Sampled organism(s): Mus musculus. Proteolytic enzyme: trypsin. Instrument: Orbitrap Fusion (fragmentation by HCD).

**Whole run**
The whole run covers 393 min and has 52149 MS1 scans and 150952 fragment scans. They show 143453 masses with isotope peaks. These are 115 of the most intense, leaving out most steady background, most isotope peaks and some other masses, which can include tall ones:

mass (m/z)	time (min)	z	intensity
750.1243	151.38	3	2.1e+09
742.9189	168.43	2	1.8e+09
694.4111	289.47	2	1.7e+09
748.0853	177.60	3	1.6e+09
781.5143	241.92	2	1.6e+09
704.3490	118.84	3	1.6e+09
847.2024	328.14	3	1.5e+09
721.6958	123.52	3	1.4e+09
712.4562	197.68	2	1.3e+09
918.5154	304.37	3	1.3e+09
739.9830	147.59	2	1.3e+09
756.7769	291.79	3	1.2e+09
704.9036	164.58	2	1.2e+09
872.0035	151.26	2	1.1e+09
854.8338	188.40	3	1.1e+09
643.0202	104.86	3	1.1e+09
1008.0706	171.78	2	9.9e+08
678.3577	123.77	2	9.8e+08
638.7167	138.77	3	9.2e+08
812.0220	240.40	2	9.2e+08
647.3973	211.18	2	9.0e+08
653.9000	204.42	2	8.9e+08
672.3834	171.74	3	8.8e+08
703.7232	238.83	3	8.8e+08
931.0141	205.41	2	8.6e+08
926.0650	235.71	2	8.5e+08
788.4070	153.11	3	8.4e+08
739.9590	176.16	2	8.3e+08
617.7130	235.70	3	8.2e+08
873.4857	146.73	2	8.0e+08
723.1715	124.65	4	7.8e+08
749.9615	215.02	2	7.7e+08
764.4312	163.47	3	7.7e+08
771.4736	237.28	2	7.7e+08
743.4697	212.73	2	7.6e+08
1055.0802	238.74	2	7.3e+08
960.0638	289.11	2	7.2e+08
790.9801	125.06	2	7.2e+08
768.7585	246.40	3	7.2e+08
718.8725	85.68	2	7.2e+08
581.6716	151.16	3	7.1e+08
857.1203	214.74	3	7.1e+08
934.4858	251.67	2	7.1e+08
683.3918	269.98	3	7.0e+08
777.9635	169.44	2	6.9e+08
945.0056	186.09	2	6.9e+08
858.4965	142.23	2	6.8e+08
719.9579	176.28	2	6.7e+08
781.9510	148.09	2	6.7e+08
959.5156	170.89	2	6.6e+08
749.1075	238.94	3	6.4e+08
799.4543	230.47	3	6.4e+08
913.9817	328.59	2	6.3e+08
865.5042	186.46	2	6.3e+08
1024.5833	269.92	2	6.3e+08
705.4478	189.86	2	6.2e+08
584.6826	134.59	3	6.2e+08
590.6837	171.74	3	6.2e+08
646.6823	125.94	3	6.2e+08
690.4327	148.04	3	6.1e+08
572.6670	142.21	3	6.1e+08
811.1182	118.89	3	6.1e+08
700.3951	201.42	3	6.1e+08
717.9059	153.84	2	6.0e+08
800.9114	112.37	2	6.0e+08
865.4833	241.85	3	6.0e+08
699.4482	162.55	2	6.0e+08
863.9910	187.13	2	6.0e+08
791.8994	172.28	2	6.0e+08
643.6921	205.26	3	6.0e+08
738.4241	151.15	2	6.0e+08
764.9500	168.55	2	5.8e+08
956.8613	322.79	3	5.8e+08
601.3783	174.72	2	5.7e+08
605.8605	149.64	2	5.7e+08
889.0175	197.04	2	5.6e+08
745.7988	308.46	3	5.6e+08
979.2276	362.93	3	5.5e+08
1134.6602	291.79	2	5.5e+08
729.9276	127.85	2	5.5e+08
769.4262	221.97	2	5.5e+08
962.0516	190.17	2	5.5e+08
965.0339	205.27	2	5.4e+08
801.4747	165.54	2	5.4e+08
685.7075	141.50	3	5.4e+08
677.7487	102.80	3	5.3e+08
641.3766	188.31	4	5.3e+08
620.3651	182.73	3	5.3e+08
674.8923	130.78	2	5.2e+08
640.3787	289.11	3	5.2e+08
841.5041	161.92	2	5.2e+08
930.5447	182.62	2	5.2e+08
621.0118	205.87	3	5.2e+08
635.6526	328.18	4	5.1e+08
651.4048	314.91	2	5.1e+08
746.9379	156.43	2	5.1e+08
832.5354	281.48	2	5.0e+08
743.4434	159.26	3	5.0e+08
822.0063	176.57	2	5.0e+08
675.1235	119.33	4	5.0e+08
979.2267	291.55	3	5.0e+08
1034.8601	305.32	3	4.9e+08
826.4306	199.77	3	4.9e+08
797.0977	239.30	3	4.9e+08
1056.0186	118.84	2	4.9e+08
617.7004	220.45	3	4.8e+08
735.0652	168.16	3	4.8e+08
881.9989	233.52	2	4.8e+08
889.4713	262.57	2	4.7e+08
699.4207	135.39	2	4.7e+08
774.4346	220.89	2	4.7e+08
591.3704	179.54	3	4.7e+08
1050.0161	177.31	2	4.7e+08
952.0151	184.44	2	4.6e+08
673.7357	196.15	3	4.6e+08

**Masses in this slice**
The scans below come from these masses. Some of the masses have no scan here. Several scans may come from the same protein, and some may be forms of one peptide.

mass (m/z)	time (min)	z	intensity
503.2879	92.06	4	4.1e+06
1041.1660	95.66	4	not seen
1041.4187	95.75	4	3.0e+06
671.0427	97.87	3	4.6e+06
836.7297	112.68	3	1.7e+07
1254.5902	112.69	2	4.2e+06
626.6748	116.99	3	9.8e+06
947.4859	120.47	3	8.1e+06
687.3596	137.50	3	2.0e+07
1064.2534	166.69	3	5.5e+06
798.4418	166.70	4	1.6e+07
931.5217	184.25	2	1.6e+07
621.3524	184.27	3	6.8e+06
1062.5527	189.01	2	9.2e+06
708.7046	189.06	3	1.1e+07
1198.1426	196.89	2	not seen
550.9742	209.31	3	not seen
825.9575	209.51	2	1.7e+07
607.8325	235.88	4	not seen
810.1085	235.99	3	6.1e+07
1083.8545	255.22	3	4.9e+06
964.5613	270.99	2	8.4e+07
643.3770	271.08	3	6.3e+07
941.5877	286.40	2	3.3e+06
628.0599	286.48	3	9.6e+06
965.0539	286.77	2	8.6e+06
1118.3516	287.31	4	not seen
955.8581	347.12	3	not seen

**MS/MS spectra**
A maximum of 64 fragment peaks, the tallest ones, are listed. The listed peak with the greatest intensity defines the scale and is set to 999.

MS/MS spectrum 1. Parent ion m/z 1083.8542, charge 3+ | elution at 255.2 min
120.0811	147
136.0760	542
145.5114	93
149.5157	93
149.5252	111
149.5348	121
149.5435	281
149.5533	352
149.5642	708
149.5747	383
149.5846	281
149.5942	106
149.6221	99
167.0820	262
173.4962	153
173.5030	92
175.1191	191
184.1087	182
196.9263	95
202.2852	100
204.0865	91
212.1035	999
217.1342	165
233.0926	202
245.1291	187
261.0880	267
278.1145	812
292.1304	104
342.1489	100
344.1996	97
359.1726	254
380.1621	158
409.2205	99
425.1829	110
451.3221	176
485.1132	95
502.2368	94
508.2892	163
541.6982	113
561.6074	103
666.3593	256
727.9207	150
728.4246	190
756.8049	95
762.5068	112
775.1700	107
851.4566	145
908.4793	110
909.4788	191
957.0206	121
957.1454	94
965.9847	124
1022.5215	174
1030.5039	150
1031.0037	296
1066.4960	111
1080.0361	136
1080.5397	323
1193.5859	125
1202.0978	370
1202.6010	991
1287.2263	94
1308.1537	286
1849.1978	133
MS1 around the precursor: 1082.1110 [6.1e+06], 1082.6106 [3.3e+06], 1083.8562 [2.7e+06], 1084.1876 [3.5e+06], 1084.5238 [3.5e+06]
Fragment annotation: no ion series assigned
Suggested sequence: not identified

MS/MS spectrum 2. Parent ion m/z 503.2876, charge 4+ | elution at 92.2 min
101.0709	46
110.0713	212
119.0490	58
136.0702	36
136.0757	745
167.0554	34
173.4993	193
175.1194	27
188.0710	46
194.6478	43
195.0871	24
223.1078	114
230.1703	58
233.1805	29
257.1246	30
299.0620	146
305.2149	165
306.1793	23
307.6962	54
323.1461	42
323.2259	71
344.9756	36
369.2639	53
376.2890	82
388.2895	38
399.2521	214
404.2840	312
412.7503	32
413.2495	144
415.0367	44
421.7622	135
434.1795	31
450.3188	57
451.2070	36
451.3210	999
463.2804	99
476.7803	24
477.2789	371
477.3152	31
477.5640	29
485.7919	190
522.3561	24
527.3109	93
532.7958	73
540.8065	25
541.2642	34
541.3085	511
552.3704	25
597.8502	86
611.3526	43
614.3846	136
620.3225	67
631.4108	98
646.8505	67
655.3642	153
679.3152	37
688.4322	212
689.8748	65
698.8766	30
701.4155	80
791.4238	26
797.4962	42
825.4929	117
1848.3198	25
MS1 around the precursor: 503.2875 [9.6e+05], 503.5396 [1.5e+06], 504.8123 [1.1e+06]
Fragment annotation: 451.3210 y1, 614.3846 y2, 307.6962 y2++, 701.4155 y3, 404.2840 b1, 631.4108 b3, 688.4322 b4, 825.4929 b5, 413.2495 b5++, 477.2789 b6++, 541.3085 b7++, 597.8502 b8++, 655.3642 b9++, 698.8766 b10++, 532.7958 b7-NH3++, 646.8505 b9-NH3++, 689.8748 b10-H2O++, 376.2890 a1, 797.4962 a5, 195.0871 internal-GH, 257.1246 internal-QQ, 323.1461 internal-QGH, 451.2070 internal-QGHQ, 101.0709 imm(Q), 110.0713 imm(H), 136.0757 imm(Y), 305.2149 tag ion
Suggested sequence: [TMTpro]-VVQGHQQLDSYK[TMTpro]
Conf.: firm, 99%
Source protein: Ubiquitin-like modifier-activating enzyme 1 (Uba1, Q02053)

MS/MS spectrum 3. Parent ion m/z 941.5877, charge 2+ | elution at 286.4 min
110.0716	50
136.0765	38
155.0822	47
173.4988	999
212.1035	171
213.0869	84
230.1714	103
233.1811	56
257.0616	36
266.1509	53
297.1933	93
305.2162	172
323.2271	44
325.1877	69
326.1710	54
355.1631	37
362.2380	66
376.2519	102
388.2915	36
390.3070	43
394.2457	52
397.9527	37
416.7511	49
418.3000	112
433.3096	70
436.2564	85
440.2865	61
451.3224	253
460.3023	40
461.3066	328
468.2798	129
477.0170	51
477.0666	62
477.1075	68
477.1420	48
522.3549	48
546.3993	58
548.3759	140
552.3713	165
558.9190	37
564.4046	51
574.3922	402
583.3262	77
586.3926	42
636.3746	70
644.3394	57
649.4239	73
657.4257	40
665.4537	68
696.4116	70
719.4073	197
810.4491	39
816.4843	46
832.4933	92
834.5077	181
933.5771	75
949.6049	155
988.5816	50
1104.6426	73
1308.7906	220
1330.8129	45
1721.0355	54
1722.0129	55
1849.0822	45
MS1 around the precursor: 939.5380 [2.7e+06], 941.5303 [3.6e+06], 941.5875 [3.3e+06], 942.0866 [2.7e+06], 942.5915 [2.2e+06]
Fragment annotation: 451.3224 y1, 552.3713 y2, 665.4537 y3, 949.6049 y6, 1308.7906 y9, 362.2380 b1, 461.3066 b2, 574.3922 b3, 834.5077 b5, 933.5771 b6, 1104.6426 b8, 1330.8129 b10, 433.3096 a2, 546.3993 a3, 644.3394 internal-PYVGNL, 136.0765 imm(Y), 305.2162 tag ion
Suggested sequence: [TMTpro]-GVLPYVGNLITK[TMTpro]
Conf.: firm, 99%
Source protein: E3 ubiquitin-protein ligase UBR4 (Ubr4, A2AN08)

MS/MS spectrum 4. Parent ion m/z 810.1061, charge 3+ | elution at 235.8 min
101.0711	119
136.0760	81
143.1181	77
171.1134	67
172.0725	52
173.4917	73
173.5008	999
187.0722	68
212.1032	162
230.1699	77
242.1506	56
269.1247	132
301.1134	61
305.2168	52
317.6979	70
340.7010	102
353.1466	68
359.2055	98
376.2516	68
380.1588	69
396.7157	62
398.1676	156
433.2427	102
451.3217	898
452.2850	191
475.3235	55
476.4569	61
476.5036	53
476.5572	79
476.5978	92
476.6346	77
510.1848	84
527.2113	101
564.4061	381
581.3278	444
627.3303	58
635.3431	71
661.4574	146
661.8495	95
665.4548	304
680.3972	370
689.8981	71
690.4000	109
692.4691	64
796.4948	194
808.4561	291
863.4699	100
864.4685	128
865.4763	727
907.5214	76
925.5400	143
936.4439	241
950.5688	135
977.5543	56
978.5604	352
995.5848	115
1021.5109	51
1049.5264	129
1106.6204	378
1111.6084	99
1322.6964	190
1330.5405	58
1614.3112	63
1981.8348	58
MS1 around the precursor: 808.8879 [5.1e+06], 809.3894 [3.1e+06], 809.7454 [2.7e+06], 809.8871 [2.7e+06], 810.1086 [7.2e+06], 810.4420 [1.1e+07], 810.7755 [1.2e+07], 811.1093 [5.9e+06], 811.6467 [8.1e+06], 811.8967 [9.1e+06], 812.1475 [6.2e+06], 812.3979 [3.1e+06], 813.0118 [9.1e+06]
Fragment annotation: 451.3217 y1, 564.4061 y2, 665.4548 y3, 796.4948 y4, 925.5400 y5, 1111.6084 y7, 1322.6964 y9, 661.8495 y9++, 452.2850 b1, 581.3278 b2, 680.3972 b3, 808.4561 b4, 865.4763 b5, 978.5604 b6, 1106.6204 b7, 907.5214 y5-H2O, 950.5688 a6, 143.1181 internal-GL-CO, 171.1134 internal-GL, 172.0725 internal-NG, 187.0722 internal-GE, 212.1032 internal-PN, 242.1506 internal-LQ, 269.1247 internal-PNG, 301.1134 internal-NGE, 398.1676 internal-PNGE, 527.2113 internal-PNGEE, 101.0711 imm(Q), 305.2168 tag ion
Suggested sequence: [TMTpro]-FEVQGLQPNGEEMTLK[TMTpro]
Conf.: firm, 99%
Source protein: Ubiquitin-like modifier-activating enzyme 1 (Uba1, Q02053)

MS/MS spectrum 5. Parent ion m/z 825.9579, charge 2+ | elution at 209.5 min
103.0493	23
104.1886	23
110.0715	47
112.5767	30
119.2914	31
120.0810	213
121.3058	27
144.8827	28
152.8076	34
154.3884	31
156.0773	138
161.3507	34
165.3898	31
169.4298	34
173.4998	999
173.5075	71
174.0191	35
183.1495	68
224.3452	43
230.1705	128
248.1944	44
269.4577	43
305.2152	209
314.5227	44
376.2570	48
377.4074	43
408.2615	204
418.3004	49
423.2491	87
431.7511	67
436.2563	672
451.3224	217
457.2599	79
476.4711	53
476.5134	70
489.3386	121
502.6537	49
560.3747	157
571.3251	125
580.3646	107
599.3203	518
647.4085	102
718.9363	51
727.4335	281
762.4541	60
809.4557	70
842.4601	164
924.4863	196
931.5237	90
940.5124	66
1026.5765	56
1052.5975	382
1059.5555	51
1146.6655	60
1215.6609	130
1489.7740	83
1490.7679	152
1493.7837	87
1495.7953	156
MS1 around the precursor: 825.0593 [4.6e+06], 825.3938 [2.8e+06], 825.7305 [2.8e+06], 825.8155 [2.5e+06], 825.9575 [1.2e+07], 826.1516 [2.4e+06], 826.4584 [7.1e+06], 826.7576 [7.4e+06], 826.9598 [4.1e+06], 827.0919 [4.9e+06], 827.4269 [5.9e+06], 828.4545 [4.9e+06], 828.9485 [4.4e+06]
Fragment annotation: 451.3224 y1, 580.3646 y2, 727.4335 y3, 842.4601 y4, 1052.5975 y6, 1215.6609 y7, 436.2563 b1, 599.3203 b2, 809.4557 b4, 924.4863 b5, 408.2615 a1, 571.3251 a2, 120.0810 imm(F), 305.2152 tag ion
Suggested sequence: [TMTpro]-MYPIDFEK[TMTpro]
Conf.: firm, 99%
Source protein: Ubiquitin-like modifier-activating enzyme 1 (Uba1, Q02053) (or a close relative)

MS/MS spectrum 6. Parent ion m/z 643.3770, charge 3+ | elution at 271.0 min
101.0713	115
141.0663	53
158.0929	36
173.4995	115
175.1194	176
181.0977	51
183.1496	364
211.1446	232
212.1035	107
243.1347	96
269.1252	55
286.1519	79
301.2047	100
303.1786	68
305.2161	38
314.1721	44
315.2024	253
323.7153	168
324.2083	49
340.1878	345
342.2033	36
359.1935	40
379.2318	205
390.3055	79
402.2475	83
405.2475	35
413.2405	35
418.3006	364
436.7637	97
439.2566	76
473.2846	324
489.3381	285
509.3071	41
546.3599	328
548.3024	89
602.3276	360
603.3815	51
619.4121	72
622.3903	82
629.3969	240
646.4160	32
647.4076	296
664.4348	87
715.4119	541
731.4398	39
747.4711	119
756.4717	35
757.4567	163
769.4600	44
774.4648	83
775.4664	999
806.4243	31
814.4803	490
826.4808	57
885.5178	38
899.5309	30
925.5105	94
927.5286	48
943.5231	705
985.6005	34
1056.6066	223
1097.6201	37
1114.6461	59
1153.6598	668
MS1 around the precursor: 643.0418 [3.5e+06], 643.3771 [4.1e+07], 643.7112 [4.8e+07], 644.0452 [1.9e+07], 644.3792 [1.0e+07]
Fragment annotation: 175.1194 y1, 303.1786 y2, 402.2475 y3, 473.2846 y4, 602.3276 y5, 715.4119 y6, 814.4803 y7, 943.5231 y8, 1056.6066 y9, 1153.6598 y10, 418.3006 b1, 489.3381 b2, 546.3599 b3, 647.4076 b4, 775.4664 b5, 985.6005 b7, 1114.6461 b8, 158.0929 y1-NH3, 286.1519 y2-NH3, 925.5105 y8-H2O, 629.3969 b4-H2O, 757.4567 b5-H2O, 1097.6201 b8-NH3, 390.3055 a1, 619.4121 a4, 747.4711 a5, 183.1496 internal-PL-CO, 211.1446 internal-PL, 243.1347 internal-LE, 314.1721 internal-LEA, 340.1878 internal-PLE, 342.2033 internal-LEV, 413.2405 internal-VLEA, 439.2566 internal-PLEV, 101.0713 imm(Q), 305.2161 tag ion
Suggested sequence: [TMTpro]-LAGTQPLEVLEAVQR
Conf.: firm, 99%
Source protein: Ubiquitin-like modifier-activating enzyme 1 (Uba1, Q02053)

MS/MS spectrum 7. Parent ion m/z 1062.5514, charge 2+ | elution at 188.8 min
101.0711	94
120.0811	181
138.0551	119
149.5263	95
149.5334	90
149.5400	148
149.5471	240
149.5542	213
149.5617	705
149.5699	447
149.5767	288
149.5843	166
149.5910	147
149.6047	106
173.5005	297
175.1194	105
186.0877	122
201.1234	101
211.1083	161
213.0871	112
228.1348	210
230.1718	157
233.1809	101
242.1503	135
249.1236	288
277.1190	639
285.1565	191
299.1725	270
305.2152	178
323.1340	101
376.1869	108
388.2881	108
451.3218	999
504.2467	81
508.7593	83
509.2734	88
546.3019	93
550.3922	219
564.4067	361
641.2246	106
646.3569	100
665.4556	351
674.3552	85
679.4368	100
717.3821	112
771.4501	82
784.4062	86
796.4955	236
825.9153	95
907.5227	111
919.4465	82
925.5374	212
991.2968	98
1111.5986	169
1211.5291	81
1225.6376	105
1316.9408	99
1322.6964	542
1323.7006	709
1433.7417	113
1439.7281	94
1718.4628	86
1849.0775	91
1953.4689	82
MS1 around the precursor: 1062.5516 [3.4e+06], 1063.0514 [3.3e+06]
Against scan 4, this peptide measures about 304.21 Da lighter. Recurring here: scan 4's y1, y2, y3, y4, y5, y7 and y9. Shifted by that mass: that scan's b2 to 277.1190, b3 to 376.1869, b4 to 504.2467, b6 to 674.3552.
Fragment annotation: 451.3218 y1, 564.4067 y2, 665.4556 y3, 796.4955 y4, 925.5374 y5, 1111.5986 y7, 1225.6376 y8, 1322.6964 y9, 277.1190 b2, 376.1869 b3, 504.2467 b4, 674.3552 b6, 907.5227 y5-H2O, 1433.7417 y10-NH3, 784.4062 b7-H2O, 249.1236 a2, 646.3569 a6, 285.1565 internal-VQG, 299.1725 internal-QGL, 101.0711 imm(Q), 120.0811 imm(F), 305.2152 tag ion, 1323.7006 y9 iso1
Suggested sequence: FEVQGLQPNGEEMTLK[TMTpro]
Conf.: firm, 99%
Source protein: Ubiquitin-like modifier-activating enzyme 1 (Uba1, Q02053)

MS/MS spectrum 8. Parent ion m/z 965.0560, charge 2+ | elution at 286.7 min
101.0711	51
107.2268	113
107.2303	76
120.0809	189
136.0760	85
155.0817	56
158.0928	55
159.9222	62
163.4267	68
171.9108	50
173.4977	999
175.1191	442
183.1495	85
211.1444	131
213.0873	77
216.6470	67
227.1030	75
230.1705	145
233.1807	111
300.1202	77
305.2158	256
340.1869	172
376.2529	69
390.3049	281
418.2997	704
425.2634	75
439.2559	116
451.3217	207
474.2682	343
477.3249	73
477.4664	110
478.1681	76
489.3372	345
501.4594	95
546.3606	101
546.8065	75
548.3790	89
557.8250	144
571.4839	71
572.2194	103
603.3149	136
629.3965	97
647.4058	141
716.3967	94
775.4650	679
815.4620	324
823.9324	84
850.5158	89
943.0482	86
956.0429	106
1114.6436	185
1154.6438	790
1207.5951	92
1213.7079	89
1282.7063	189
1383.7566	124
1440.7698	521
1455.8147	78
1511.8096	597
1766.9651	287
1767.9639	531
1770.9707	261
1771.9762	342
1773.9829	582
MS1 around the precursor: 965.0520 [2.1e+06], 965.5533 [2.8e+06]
Compared with scan 6, the neutral mass is about 0.99 Da heavier. Shared peaks include that scan's b1, b2, b3, b4, b5, b8 and y1. Shifted by that mass: scan 6's y4 to 474.2682, y5 to 603.3149, y6 to 716.3967, y7 to 815.4620, y10 to 1154.6438.
Fragment annotation: 175.1191 y1, 474.2682 y4, 603.3149 y5, 716.3967 y6, 815.4620 y7, 1154.6438 y10, 1282.7063 y11, 1383.7566 y12, 1440.7698 y13, 1511.8096 y14, 418.2997 b1, 489.3372 b2, 546.3606 b3, 647.4058 b4, 775.4650 b5, 1114.6436 b8, 1213.7079 b9, 158.0928 y1-NH3, 629.3965 b4-H2O, 390.3049 a1, 956.0429 precursor-H2O++, 183.1495 internal-PL-CO, 211.1444 internal-PL, 340.1869 internal-PLE, 439.2559 internal-PLEV, 101.0711 imm(Q), 305.2158 tag ion
Suggested sequence: [TMTpro]-LAGTQPLEVLEAVQ[Deamidated]R
Conf.: firm, 98%
Source protein: Ubiquitin-like modifier-activating enzyme 1 (Uba1, Q02053)

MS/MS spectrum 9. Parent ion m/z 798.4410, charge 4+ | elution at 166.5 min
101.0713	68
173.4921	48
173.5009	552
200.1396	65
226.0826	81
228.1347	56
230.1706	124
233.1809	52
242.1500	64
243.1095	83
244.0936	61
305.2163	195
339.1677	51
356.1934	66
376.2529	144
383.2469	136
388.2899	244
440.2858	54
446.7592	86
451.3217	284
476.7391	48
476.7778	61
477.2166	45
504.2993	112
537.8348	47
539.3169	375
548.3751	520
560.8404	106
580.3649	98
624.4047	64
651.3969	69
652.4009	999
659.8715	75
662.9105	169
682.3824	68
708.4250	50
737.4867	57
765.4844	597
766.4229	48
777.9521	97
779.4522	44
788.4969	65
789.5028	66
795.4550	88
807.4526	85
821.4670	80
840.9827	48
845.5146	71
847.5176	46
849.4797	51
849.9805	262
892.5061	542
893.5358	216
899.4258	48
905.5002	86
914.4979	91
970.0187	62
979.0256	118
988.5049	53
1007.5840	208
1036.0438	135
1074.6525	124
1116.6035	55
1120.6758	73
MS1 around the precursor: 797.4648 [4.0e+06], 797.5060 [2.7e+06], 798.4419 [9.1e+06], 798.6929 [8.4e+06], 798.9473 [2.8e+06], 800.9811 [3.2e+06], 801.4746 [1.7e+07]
Fragment annotation: 451.3217 y1, 580.3649 y2, 708.4250 y3, 795.4550 y4, 892.5061 y5, 446.7592 y5++, 662.9105 y6++, 777.9521 y8++, 821.4670 y9++, 849.9805 y10++, 914.4979 y11++, 979.0256 y12++, 1036.0438 y13++, 376.2529 b1, 539.3169 b2, 652.4009 b3, 765.4844 b4, 893.5358 b5, 1007.5840 b6, 1120.6758 b7, 840.9827 y10-H2O++, 905.5002 y11-H2O++, 970.0187 y12-H2O++, 624.4047 a3, 737.4867 a4, 200.1396 internal-NL-CO, 226.0826 internal-NE-H2O, 228.1347 internal-NL, 242.1500 internal-LQ, 243.1095 internal-QN, 244.0936 internal-NE, 356.1934 internal-LQN, 101.0713 imm(Q), 305.2163 tag ion
Suggested sequence: [TMTpro]-AYLLQNLNEEGSTEK[TMTpro]PSQEK[TMTpro]
Conf.: firm, 99%
Source protein: E3 ubiquitin-protein ligase UBR4 (Ubr4, A2AN08)

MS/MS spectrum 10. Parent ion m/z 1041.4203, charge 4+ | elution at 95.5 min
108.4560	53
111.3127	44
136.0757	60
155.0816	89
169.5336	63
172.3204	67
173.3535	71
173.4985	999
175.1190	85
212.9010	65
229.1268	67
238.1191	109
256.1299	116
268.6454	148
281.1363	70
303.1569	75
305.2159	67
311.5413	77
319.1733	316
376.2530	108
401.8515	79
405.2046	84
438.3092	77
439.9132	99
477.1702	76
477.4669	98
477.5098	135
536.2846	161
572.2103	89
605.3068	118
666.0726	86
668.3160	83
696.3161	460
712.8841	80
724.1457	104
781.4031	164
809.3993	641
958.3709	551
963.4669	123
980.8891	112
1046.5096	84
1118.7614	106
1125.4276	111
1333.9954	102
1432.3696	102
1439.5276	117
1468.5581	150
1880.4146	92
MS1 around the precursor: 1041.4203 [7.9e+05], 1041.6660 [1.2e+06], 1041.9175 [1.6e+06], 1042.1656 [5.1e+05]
Fragment annotation: 175.1190 y1, 319.1733 y3, 958.3709 y9, 980.8891 y19++, 1439.5276 y26++, 376.2530 b1, 536.2846 b2, 696.3161 b3, 809.3993 b4, 963.4669 b6, 1046.5096 b7-H2O, 668.3160 a3, 781.4031 a4, 155.0816 internal-PG, 238.1191 internal-PGT-H2O, 256.1299 internal-PGT, 136.0757 imm(Y), 305.2159 tag ion
Suggested sequence: [TMTpro]-AC[Carbamidomethyl]C[Carbamidomethyl]LPGTYGPDC[Carbamidomethyl]QEC[Carbamidomethyl]QGGSERPC[Carbamidomethyl]SGN[Deamidated]GYC[Carbamidomethyl]SGDGSR as its M+1 isotope
Conf.: good, 90%
Source protein: Protein disulfide isomerase Creld2 (Creld2, Q9CYA0)

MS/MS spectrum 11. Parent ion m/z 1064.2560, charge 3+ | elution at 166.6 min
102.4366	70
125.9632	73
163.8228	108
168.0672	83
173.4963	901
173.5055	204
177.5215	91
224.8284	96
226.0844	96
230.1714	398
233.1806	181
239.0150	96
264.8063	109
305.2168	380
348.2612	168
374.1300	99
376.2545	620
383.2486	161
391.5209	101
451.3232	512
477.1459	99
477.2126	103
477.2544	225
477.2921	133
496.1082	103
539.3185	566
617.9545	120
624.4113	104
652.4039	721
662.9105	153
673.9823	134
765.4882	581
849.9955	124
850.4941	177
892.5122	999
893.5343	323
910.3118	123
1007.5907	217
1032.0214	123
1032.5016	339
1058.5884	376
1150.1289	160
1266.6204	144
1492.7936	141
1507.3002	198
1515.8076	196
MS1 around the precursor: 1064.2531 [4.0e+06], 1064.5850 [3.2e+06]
Same neutral mass as scan 9, at another charge and at about the same time. Recurring here: scan 9's b1, b2, b3, b4, b6, y1, y5 and y6++.
Fragment annotation: 451.3232 y1, 892.5122 y5, 662.9105 y6++, 376.2545 b1, 539.3185 b2, 652.4039 b3, 765.4882 b4, 1007.5907 b6, 1492.7936 b10, 1150.1289 b15++, 348.2612 a1, 624.4113 a3, 1058.5884 precursor-NH3+++, 305.2168 tag ion
Suggested sequence: [TMTpro]-AYLLQNLNEEGSTEK[TMTpro]PSQEK[TMTpro]
Conf.: firm, 99%
Source protein: E3 ubiquitin-protein ligase UBR4 (Ubr4, A2AN08)

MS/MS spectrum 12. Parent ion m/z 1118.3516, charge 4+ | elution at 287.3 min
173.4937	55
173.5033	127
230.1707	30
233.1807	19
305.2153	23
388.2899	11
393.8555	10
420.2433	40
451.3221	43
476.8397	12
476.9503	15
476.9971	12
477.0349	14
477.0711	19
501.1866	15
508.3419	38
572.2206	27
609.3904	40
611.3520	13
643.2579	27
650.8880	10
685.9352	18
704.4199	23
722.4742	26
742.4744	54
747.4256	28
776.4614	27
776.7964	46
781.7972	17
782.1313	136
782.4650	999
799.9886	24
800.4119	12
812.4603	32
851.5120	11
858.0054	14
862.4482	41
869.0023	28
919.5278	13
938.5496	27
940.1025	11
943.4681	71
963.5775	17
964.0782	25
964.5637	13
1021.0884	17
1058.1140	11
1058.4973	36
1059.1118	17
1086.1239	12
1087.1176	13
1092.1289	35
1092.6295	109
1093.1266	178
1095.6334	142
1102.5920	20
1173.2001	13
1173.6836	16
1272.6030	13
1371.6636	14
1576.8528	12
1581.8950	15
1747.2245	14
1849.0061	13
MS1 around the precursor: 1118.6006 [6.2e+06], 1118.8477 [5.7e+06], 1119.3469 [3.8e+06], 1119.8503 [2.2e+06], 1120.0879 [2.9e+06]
Fragment annotation: no ion series assigned
Suggested sequence: none found

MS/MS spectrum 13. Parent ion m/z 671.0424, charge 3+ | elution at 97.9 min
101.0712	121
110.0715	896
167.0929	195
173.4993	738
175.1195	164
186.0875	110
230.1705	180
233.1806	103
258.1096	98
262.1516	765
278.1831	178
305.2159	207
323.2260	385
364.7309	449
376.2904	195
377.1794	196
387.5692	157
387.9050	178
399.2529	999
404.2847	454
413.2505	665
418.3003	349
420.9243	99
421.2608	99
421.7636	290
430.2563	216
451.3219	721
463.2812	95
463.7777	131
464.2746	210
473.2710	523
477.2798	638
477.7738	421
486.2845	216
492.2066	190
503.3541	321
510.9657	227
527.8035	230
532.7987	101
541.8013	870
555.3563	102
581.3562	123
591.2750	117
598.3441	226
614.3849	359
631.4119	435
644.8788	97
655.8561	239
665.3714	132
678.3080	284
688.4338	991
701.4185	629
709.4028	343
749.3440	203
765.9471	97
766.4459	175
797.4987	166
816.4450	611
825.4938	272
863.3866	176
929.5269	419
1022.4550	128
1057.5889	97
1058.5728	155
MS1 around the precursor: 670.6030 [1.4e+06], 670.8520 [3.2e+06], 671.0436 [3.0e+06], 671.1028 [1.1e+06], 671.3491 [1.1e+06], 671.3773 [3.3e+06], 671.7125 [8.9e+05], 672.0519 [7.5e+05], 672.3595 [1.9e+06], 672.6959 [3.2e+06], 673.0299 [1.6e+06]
Against scan 2, this peptide measures about 0.98 Da heavier. Recurring here: that scan's b3, b4, b5, b5++, b6++, y1, y2 and y3. Shifted by that mass, divided by the ion's charge: that scan's b7++ to 541.8013, b8++ to 598.3441, b9++ to 655.8561.
Fragment annotation: 451.3219 y1, 614.3849 y2, 701.4185 y3, 816.4450 y4, 929.5269 y5, 1058.5728 y6, 404.2847 b1, 503.3541 b2, 631.4119 b3, 688.4338 b4, 825.4938 b5, 413.2505 b5++, 477.2798 b6++, 541.8013 b7++, 598.3441 b8++, 655.8561 b9++, 532.7987 b7-H2O++, 376.2904 a1, 797.4987 a5, 665.3714 precursor-NH3+++, 186.0875 internal-QG, 258.1096 internal-QQ[Deamidated], 101.0712 imm(Q), 110.0715 imm(H), 305.2159 tag ion
Suggested sequence: [TMTpro]-VVQGHQQ[Deamidated]LDSYK[TMTpro]
Conf.: fair, 75%
Alternative assignments: [TMTpro]-VVQGHQ[Deamidated]QLDSYK[TMTpro] - speculative, 25%
Localization is not certain.
Source protein: Ubiquitin-like modifier-activating enzyme 1 (Uba1, Q02053)

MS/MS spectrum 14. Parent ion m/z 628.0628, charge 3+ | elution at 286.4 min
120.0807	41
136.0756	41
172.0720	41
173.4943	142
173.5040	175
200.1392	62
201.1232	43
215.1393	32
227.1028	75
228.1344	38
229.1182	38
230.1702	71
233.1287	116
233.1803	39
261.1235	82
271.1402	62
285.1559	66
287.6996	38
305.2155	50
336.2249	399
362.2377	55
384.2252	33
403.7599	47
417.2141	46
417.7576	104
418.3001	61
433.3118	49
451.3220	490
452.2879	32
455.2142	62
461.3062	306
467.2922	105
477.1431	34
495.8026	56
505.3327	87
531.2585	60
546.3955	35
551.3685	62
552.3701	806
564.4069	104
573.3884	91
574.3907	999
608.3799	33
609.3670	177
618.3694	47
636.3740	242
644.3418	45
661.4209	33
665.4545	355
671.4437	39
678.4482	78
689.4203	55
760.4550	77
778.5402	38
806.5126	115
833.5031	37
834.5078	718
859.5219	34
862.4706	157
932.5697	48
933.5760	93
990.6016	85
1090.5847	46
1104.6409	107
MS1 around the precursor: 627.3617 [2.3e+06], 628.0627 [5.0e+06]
The same neutral mass as scan 3, at another charge and at about the same time. The peaks in common include that scan's b2, b3, b5, b6, b8, y1, y2 and y3.
Fragment annotation: 451.3220 y1, 552.3701 y2, 665.4545 y3, 778.5402 y4, 362.2377 b1, 461.3062 b2, 574.3907 b3, 671.4437 b4, 834.5078 b5, 933.5760 b6, 990.6016 b7, 1104.6409 b8, 932.5697 y6-NH3, 433.3118 a2, 546.3955 a3, 806.5126 a5, 172.0720 internal-GN, 200.1392 internal-NL-CO, 215.1393 internal-IT, 228.1344 internal-NL, 233.1287 internal-PY-CO, 261.1235 internal-PY, 271.1402 internal-VGN, 285.1559 internal-GNL, 384.2252 internal-VGNL, 417.2141 internal-PYVG, 531.2585 internal-PYVGN, 644.3418 internal-PYVGNL, 136.0756 imm(Y), 305.2155 tag ion
Suggested sequence: [TMTpro]-GVLPYVGNLITK[TMTpro]
Conf.: firm, 99%
Source protein: E3 ubiquitin-protein ligase UBR4 (Ubr4, A2AN08)
Another precursor seems to contribute: [TMTpro]-ISMPEIDLNLK[TMTpro] [z=3] - 505.3327 b2, 564.4069 y2, 636.3740 b3, 678.4482 y3, 862.4706 b5, 1090.5847 b7

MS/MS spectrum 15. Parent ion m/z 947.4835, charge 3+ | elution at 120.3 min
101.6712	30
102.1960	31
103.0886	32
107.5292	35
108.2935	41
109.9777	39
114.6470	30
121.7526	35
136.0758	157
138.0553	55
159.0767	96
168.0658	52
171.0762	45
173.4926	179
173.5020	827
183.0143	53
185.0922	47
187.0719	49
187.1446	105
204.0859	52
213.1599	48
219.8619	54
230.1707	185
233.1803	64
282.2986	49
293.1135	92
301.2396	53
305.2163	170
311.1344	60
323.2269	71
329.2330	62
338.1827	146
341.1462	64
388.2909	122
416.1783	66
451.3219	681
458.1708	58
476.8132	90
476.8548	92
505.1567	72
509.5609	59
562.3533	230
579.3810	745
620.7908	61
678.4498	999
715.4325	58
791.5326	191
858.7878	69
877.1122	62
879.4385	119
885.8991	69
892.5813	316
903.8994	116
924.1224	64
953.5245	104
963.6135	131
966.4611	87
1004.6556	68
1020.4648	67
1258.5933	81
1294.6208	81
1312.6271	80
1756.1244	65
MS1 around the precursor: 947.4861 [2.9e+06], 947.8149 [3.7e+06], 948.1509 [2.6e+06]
Fragment annotation: 451.3219 y1, 579.3810 y2, 678.4498 y3, 791.5326 y4, 892.5813 y5, 963.6135 y6, 159.0767 b2, 953.5245 b7, 1312.6271 b10, 903.8994 b14++, 562.3533 y2-NH3, 416.1783 b5-H2O, 1294.6208 b10-H2O, 187.0719 internal-DA, 213.1599 internal-IV, 293.1135 internal-YE, 136.0758 imm(Y), 305.2163 tag ion
Suggested sequence: TGSTSSK[TMTpro]EDDYESDAATIVQK[TMTpro]
Conf.: firm, 99%
Source protein: E3 ubiquitin-protein ligase UBR4 (Ubr4, A2AN08)

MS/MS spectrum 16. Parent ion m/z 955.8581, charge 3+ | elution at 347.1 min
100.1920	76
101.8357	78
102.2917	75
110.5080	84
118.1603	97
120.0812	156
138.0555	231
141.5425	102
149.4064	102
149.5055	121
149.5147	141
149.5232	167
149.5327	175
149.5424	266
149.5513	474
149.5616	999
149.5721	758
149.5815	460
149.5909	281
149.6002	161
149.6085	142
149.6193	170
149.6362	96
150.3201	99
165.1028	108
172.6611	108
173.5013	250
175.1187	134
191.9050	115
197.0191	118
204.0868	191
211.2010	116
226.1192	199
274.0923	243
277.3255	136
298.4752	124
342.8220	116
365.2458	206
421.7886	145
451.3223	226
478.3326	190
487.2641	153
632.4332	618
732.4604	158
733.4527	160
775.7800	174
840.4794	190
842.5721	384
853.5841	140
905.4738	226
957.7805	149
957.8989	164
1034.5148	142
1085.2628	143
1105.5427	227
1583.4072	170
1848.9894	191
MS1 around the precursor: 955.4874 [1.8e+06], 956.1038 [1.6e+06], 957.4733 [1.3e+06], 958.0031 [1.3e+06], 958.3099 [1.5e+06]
Fragment annotation: 175.1187 y1, 905.4738 y8, 1034.5148 y9, 1105.5427 y10, 632.4332 b3, 842.5721 b5
Suggested sequence: [TMTpro]-TLLPLLLESSTESAAEISSNSLER as its M+1 isotope
Conf.: good, 90%
Source protein: E3 ubiquitin-protein ligase UBR4 (Ubr4, A2AN08)

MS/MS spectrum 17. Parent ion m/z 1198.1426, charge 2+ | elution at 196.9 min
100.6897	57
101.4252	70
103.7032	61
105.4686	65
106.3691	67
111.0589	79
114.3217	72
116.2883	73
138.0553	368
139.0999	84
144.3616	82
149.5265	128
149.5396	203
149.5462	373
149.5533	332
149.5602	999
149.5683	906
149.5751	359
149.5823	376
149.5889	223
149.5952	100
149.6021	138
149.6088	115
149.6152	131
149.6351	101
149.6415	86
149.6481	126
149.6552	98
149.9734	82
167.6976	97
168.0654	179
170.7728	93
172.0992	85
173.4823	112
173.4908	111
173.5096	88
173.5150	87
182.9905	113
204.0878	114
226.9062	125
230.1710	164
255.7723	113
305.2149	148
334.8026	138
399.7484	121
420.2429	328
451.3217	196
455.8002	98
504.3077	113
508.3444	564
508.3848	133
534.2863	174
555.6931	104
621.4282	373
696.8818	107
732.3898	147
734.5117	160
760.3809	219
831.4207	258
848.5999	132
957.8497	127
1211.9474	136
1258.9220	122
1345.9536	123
Fragment annotation: 451.3217 y1, 508.3444 y2, 621.4282 y3, 734.5117 y4, 420.2429 b1, 534.2863 b2, 760.3809 b4, 831.4207 b5, 732.3898 a4, 305.2149 tag ion
Suggested sequence: [TMTpro]-DNPEATQQMNDLIIGK[TMTpro]
Conf.: firm, 99%
Source protein: E3 ubiquitin-protein ligase UBR4 (Ubr4, A2AN08)

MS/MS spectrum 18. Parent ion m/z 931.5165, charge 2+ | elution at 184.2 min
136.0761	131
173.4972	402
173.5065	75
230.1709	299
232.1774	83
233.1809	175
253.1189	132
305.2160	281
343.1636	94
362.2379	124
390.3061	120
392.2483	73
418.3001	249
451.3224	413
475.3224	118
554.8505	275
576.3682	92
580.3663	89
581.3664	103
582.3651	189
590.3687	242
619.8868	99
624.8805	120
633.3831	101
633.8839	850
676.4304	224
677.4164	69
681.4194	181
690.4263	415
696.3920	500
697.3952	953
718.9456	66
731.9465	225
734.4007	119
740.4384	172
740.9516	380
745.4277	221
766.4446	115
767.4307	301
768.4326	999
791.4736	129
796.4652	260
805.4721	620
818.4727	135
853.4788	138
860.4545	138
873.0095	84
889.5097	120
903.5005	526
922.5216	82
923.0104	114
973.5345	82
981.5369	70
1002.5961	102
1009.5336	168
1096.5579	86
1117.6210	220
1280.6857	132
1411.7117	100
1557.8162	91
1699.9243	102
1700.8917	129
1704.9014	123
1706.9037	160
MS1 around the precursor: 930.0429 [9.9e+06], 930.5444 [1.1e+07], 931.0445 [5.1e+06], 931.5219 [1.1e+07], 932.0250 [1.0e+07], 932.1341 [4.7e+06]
Fragment annotation: 451.3224 y1, 582.3651 y2, 745.4277 y3, 860.4545 y4, 973.5345 y5, 362.2379 b1, 475.3224 b2, 576.3682 b3, 818.4727 b5, 889.5097 b6, 1002.5961 b7, 1117.6210 b8, 1280.6857 b9, 922.5216 precursor-H2O++, 923.0104 precursor-NH3++, 136.0761 imm(Y), 305.2160 tag ion
Suggested sequence: [TMTpro]-GITQNALDYMK[TMTpro]
Conf.: good, 90%
Source protein: E3 ubiquitin-protein ligase UBR4 (Ubr4, A2AN08)

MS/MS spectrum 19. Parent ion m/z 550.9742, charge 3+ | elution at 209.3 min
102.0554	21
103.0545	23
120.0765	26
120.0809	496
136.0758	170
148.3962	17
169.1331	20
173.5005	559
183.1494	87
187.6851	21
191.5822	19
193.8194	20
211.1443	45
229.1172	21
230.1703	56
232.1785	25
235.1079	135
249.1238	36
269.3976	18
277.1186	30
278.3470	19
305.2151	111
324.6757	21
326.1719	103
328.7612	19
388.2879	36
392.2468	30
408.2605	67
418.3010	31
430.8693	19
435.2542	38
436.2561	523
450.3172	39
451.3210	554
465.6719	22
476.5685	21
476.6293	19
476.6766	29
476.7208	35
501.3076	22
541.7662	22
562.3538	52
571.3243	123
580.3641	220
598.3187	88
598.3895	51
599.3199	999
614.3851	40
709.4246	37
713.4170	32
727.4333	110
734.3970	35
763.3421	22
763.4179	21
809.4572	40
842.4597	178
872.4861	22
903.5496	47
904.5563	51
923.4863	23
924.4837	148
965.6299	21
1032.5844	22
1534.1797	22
Same neutral mass as scan 5, in a different charge state and at about the same time. Recurring here: scan 5's b1, b2, b4, b5, y1, y2, y3 and y4.
Fragment annotation: 451.3210 y1, 580.3641 y2, 727.4333 y3, 842.4597 y4, 436.2561 b1, 599.3199 b2, 809.4572 b4, 924.4837 b5, 562.3538 y2-H2O, 709.4246 y3-H2O, 408.2605 a1, 571.3243 a2, 183.1494 internal-PI-CO, 211.1443 internal-PI, 229.1172 internal-ID, 249.1238 internal-FE-CO, 277.1186 internal-FE, 326.1719 internal-PID, 102.0554 imm(E), 120.0809 imm(F), 136.0758 imm(Y), 305.2151 tag ion
Suggested sequence: [TMTpro]-MYPIDFEK[TMTpro]
Conf.: firm, 99%
Source protein: Ubiquitin-like modifier-activating enzyme 1 (Uba1, Q02053) (or a close relative)

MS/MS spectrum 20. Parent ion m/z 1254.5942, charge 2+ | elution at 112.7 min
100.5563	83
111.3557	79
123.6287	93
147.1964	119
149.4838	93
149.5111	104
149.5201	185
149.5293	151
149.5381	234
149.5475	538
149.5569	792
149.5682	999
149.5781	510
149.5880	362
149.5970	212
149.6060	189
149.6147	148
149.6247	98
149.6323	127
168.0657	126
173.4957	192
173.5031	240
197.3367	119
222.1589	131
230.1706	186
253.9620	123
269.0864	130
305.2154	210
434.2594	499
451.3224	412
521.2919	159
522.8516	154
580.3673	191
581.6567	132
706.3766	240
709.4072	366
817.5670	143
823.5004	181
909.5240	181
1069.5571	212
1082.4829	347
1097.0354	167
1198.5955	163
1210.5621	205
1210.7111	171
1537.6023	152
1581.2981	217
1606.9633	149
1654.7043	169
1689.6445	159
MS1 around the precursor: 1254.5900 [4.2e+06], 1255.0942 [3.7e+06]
Fragment annotation: 451.3224 y1, 580.3673 y2, 709.4072 y3, 909.5240 y5, 1069.5571 y6, 1198.5955 y7, 434.2594 b1, 521.2919 b2, 706.3766 b4, 1082.4829 b7, 305.2154 tag ion
Suggested sequence: [TMTpro]-ESGQC[Carbamidomethyl]TDIDEC[Carbamidomethyl]SLEEK[TMTpro]
Conf.: firm, 99%
Source protein: Protein disulfide isomerase Creld2 (Creld2, Q9CYA0)

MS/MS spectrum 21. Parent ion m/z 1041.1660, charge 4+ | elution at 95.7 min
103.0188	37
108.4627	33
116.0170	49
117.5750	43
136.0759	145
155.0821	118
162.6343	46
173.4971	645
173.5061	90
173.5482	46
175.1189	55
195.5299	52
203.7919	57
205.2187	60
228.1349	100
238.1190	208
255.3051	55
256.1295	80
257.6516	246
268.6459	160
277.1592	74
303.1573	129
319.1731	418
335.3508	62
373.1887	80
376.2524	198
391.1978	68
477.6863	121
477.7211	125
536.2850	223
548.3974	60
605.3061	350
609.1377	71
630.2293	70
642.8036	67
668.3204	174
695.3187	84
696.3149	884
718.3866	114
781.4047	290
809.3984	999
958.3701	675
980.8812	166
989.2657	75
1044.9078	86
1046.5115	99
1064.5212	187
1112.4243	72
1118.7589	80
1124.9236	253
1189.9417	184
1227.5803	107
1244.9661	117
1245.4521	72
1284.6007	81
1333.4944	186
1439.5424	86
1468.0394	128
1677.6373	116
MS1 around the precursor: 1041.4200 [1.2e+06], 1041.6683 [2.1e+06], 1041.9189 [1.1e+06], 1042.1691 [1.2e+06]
Fragment annotation: 175.1189 y1, 319.1731 y3, 958.3701 y9, 980.8812 y19++, 1044.9078 y20++, 1124.9236 y21++, 1333.4944 y24++, 1439.5424 y26++, 1468.0394 y27++, 376.2524 b1, 536.2850 b2, 696.3149 b3, 809.3984 b4, 1064.5212 b7, 1227.5803 b8, 1284.6007 b9, 1244.9661 y23-NH3++, 1046.5115 b7-H2O, 668.3204 a3, 781.4047 a4, 155.0821 internal-PG, 238.1190 internal-PGT-H2O, 256.1295 internal-PGT, 136.0759 imm(Y)
Suggested sequence: [TMTpro]-AC[Carbamidomethyl]C[Carbamidomethyl]LPGTYGPDC[Carbamidomethyl]QEC[Carbamidomethyl]QGGSERPC[Carbamidomethyl]SGN[Deamidated]GYC[Carbamidomethyl]SGDGSR
Conf.: good, 85%
Alternative assignments: another sequence or form - speculative, 15%
Source protein: Protein disulfide isomerase Creld2 (Creld2, Q9CYA0)

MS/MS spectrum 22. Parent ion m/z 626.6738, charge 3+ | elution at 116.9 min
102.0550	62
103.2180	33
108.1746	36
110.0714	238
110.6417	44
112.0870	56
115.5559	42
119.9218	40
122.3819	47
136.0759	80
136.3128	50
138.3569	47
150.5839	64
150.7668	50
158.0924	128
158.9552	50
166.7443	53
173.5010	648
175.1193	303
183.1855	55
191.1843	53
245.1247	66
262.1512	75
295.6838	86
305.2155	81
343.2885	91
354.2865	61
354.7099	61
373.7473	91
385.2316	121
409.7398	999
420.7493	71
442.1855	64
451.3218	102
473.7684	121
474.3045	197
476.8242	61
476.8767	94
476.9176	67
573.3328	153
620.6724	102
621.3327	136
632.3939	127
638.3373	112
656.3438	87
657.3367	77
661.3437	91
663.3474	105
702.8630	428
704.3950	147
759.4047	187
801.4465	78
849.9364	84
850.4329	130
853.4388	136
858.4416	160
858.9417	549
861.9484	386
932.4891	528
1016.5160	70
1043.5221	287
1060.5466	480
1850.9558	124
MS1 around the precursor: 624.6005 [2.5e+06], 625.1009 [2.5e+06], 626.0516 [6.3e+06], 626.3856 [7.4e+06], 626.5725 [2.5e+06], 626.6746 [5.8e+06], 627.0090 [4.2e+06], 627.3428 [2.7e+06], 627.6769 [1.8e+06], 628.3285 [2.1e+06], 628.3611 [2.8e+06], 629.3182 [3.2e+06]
Fragment annotation: 175.1193 y1, 262.1512 y2, 474.3045 y4, 704.3950 y6, 932.4891 y8, 1060.5466 y9, 295.6838 b2++, 409.7398 b4++, 473.7684 b5++, 638.3373 b8++, 702.8630 b9++, 759.4047 b10++, 158.0924 y1-NH3, 245.1247 y2-NH3, 1043.5221 y9-NH3, 573.3328 b2-NH3, 801.4465 b4-NH3, 620.6724 precursor-H2O+++, 102.0550 imm(E), 112.0870 imm(R-NH3), 305.2155 tag ion
Suggested sequence: [TMTpro]-ERLDQPMTEIVSR
Conf.: firm, 99%
Source protein: Ubiquitin-like modifier-activating enzyme 1 (Uba1, Q02053)

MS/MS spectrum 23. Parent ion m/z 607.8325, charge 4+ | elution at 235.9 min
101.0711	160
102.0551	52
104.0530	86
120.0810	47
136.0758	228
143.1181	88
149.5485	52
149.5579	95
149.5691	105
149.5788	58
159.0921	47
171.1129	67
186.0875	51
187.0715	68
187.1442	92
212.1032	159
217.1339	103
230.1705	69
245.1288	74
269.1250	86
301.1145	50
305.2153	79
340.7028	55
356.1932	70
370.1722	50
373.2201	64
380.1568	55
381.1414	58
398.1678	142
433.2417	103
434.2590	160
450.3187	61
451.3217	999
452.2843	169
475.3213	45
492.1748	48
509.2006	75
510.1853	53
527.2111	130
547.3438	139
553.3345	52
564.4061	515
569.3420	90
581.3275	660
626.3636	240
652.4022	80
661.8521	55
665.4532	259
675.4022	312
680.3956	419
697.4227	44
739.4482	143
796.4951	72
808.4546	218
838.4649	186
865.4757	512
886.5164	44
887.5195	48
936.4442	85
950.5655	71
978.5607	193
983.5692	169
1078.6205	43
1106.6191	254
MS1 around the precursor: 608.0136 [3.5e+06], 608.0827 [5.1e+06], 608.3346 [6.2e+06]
The same neutral mass as scan 4, in a different charge state and at about the same time. Recurring here: scan 4's b5, b6, b7, y1, y2, y3, y4 and y9++.
Fragment annotation: 451.3217 y1, 564.4061 y2, 665.4532 y3, 796.4951 y4, 661.8521 y9++, 452.2843 b1, 581.3275 b2, 680.3956 b3, 808.4546 b4, 865.4757 b5, 978.5607 b6, 1106.6191 b7, 553.3345 a2, 652.4022 a3, 950.5655 a6, 1078.6205 a7, 143.1181 internal-GL-CO, 171.1129 internal-GL, 186.0875 internal-QG, 187.0715 internal-GE, 212.1032 internal-PN, 269.1250 internal-PNG, 301.1145 internal-NGE, 398.1678 internal-PNGE, 527.2111 internal-PNGEE, 101.0711 imm(Q), 102.0551 imm(E), 104.0530 imm(M), 120.0810 imm(F), 305.2153 tag ion
Suggested sequence: [TMTpro]-FEVQGLQPNGEEMTLK[TMTpro]
Conf.: firm, 99%
Source protein: Ubiquitin-like modifier-activating enzyme 1 (Uba1, Q02053)
Another precursor seems to contribute: [TMTpro]-EIQYPFLGPVPTR [z=3] - 373.2201 y3, 547.3438 b2, 569.3420 y5, 626.3636 y6, 675.4022 b3, 739.4482 y7, 838.4649 b4, 886.5164 y8, 983.5692 y9

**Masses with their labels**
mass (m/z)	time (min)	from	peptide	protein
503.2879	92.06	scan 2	[TMTpro]-VVQGHQQLDSYK[TMTpro]	Uba1
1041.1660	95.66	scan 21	[TMTpro]-AC[Carbamidomethyl]C[Carbamidomethyl]LPGTYGPDC[Carbamidomethyl]QEC[Carbamidomethyl]QGGSERPC[Carbamidomethyl]SGN[Deamidated]GYC[Carbamidomethyl]SGDGSR	Creld2
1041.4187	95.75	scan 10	[TMTpro]-AC[Carbamidomethyl]C[Carbamidomethyl]LPGTYGPDC[Carbamidomethyl]QEC[Carbamidomethyl]QGGSERPC[Carbamidomethyl]SGN[Deamidated]GYC[Carbamidomethyl]SGDGSR as its M+1 isotope	Creld2
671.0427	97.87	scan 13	[TMTpro]-VVQGHQQ[Deamidated]LDSYK[TMTpro] (site uncertain)	Uba1
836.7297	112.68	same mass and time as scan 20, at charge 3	[TMTpro]-ESGQC[Carbamidomethyl]TDIDEC[Carbamidomethyl]SLEEK[TMTpro]	Creld2
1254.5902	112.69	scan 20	[TMTpro]-ESGQC[Carbamidomethyl]TDIDEC[Carbamidomethyl]SLEEK[TMTpro]	Creld2
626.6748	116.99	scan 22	[TMTpro]-ERLDQPMTEIVSR	Uba1
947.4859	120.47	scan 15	TGSTSSK[TMTpro]EDDYESDAATIVQK[TMTpro]	Ubr4
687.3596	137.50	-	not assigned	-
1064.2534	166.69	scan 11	[TMTpro]-AYLLQNLNEEGSTEK[TMTpro]PSQEK[TMTpro]	Ubr4
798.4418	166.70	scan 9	[TMTpro]-AYLLQNLNEEGSTEK[TMTpro]PSQEK[TMTpro]	Ubr4
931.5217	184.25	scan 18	[TMTpro]-GITQNALDYMK[TMTpro]	Ubr4
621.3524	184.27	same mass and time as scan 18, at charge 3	[TMTpro]-GITQNALDYMK[TMTpro]	Ubr4
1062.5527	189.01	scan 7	FEVQGLQPNGEEMTLK[TMTpro]	Uba1
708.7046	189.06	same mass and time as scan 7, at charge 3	FEVQGLQPNGEEMTLK[TMTpro]	Uba1
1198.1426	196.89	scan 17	[TMTpro]-DNPEATQQMNDLIIGK[TMTpro]	Ubr4
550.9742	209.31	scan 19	[TMTpro]-MYPIDFEK[TMTpro]	Uba1 (or a close relative)
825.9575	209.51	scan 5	[TMTpro]-MYPIDFEK[TMTpro]	Uba1 (or a close relative)
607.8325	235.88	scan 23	[TMTpro]-FEVQGLQPNGEEMTLK[TMTpro]	Uba1
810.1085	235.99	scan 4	[TMTpro]-FEVQGLQPNGEEMTLK[TMTpro]	Uba1
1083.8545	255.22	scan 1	not assigned	-
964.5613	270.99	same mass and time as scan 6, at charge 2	[TMTpro]-LAGTQPLEVLEAVQR	Uba1
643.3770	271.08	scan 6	[TMTpro]-LAGTQPLEVLEAVQR	Uba1
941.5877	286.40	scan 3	[TMTpro]-GVLPYVGNLITK[TMTpro]	Ubr4
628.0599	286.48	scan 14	[TMTpro]-GVLPYVGNLITK[TMTpro]	Ubr4
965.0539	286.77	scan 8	[TMTpro]-LAGTQPLEVLEAVQ[Deamidated]R	Uba1
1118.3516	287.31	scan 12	not assigned	-
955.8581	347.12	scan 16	[TMTpro]-TLLPLLLESSTESAAEISSNSLER as its M+1 isotope	Ubr4

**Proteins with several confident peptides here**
- Scans 2, 4, 5, 6, 7, 8, 13, 19, 22 and 23: 5 peptides of Ubiquitin-like modifier-activating enzyme 1 (Uba1, Q02053). These scans cover residues 679-693, 844-851, 912-923, 958-973 and 1009-1021 of its 1058 residues. 1 of the peptides could also come from a close relative.
- Scans 3, 9, 11, 14, 15, 16, 17 and 18: 6 peptides of E3 ubiquitin-protein ligase UBR4 (Ubr4, A2AN08). These scans cover residues 360-380, 1174-1193, 1312-1335, 3932-3947, 4201-4212 and 4683-4693 of its 5180 residues.
- Scans 10, 20 and 21: 2 peptides of Protein disulfide isomerase Creld2 (Creld2, Q9CYA0). These scans cover residues 124-158 and 282-297 of its 350 residues.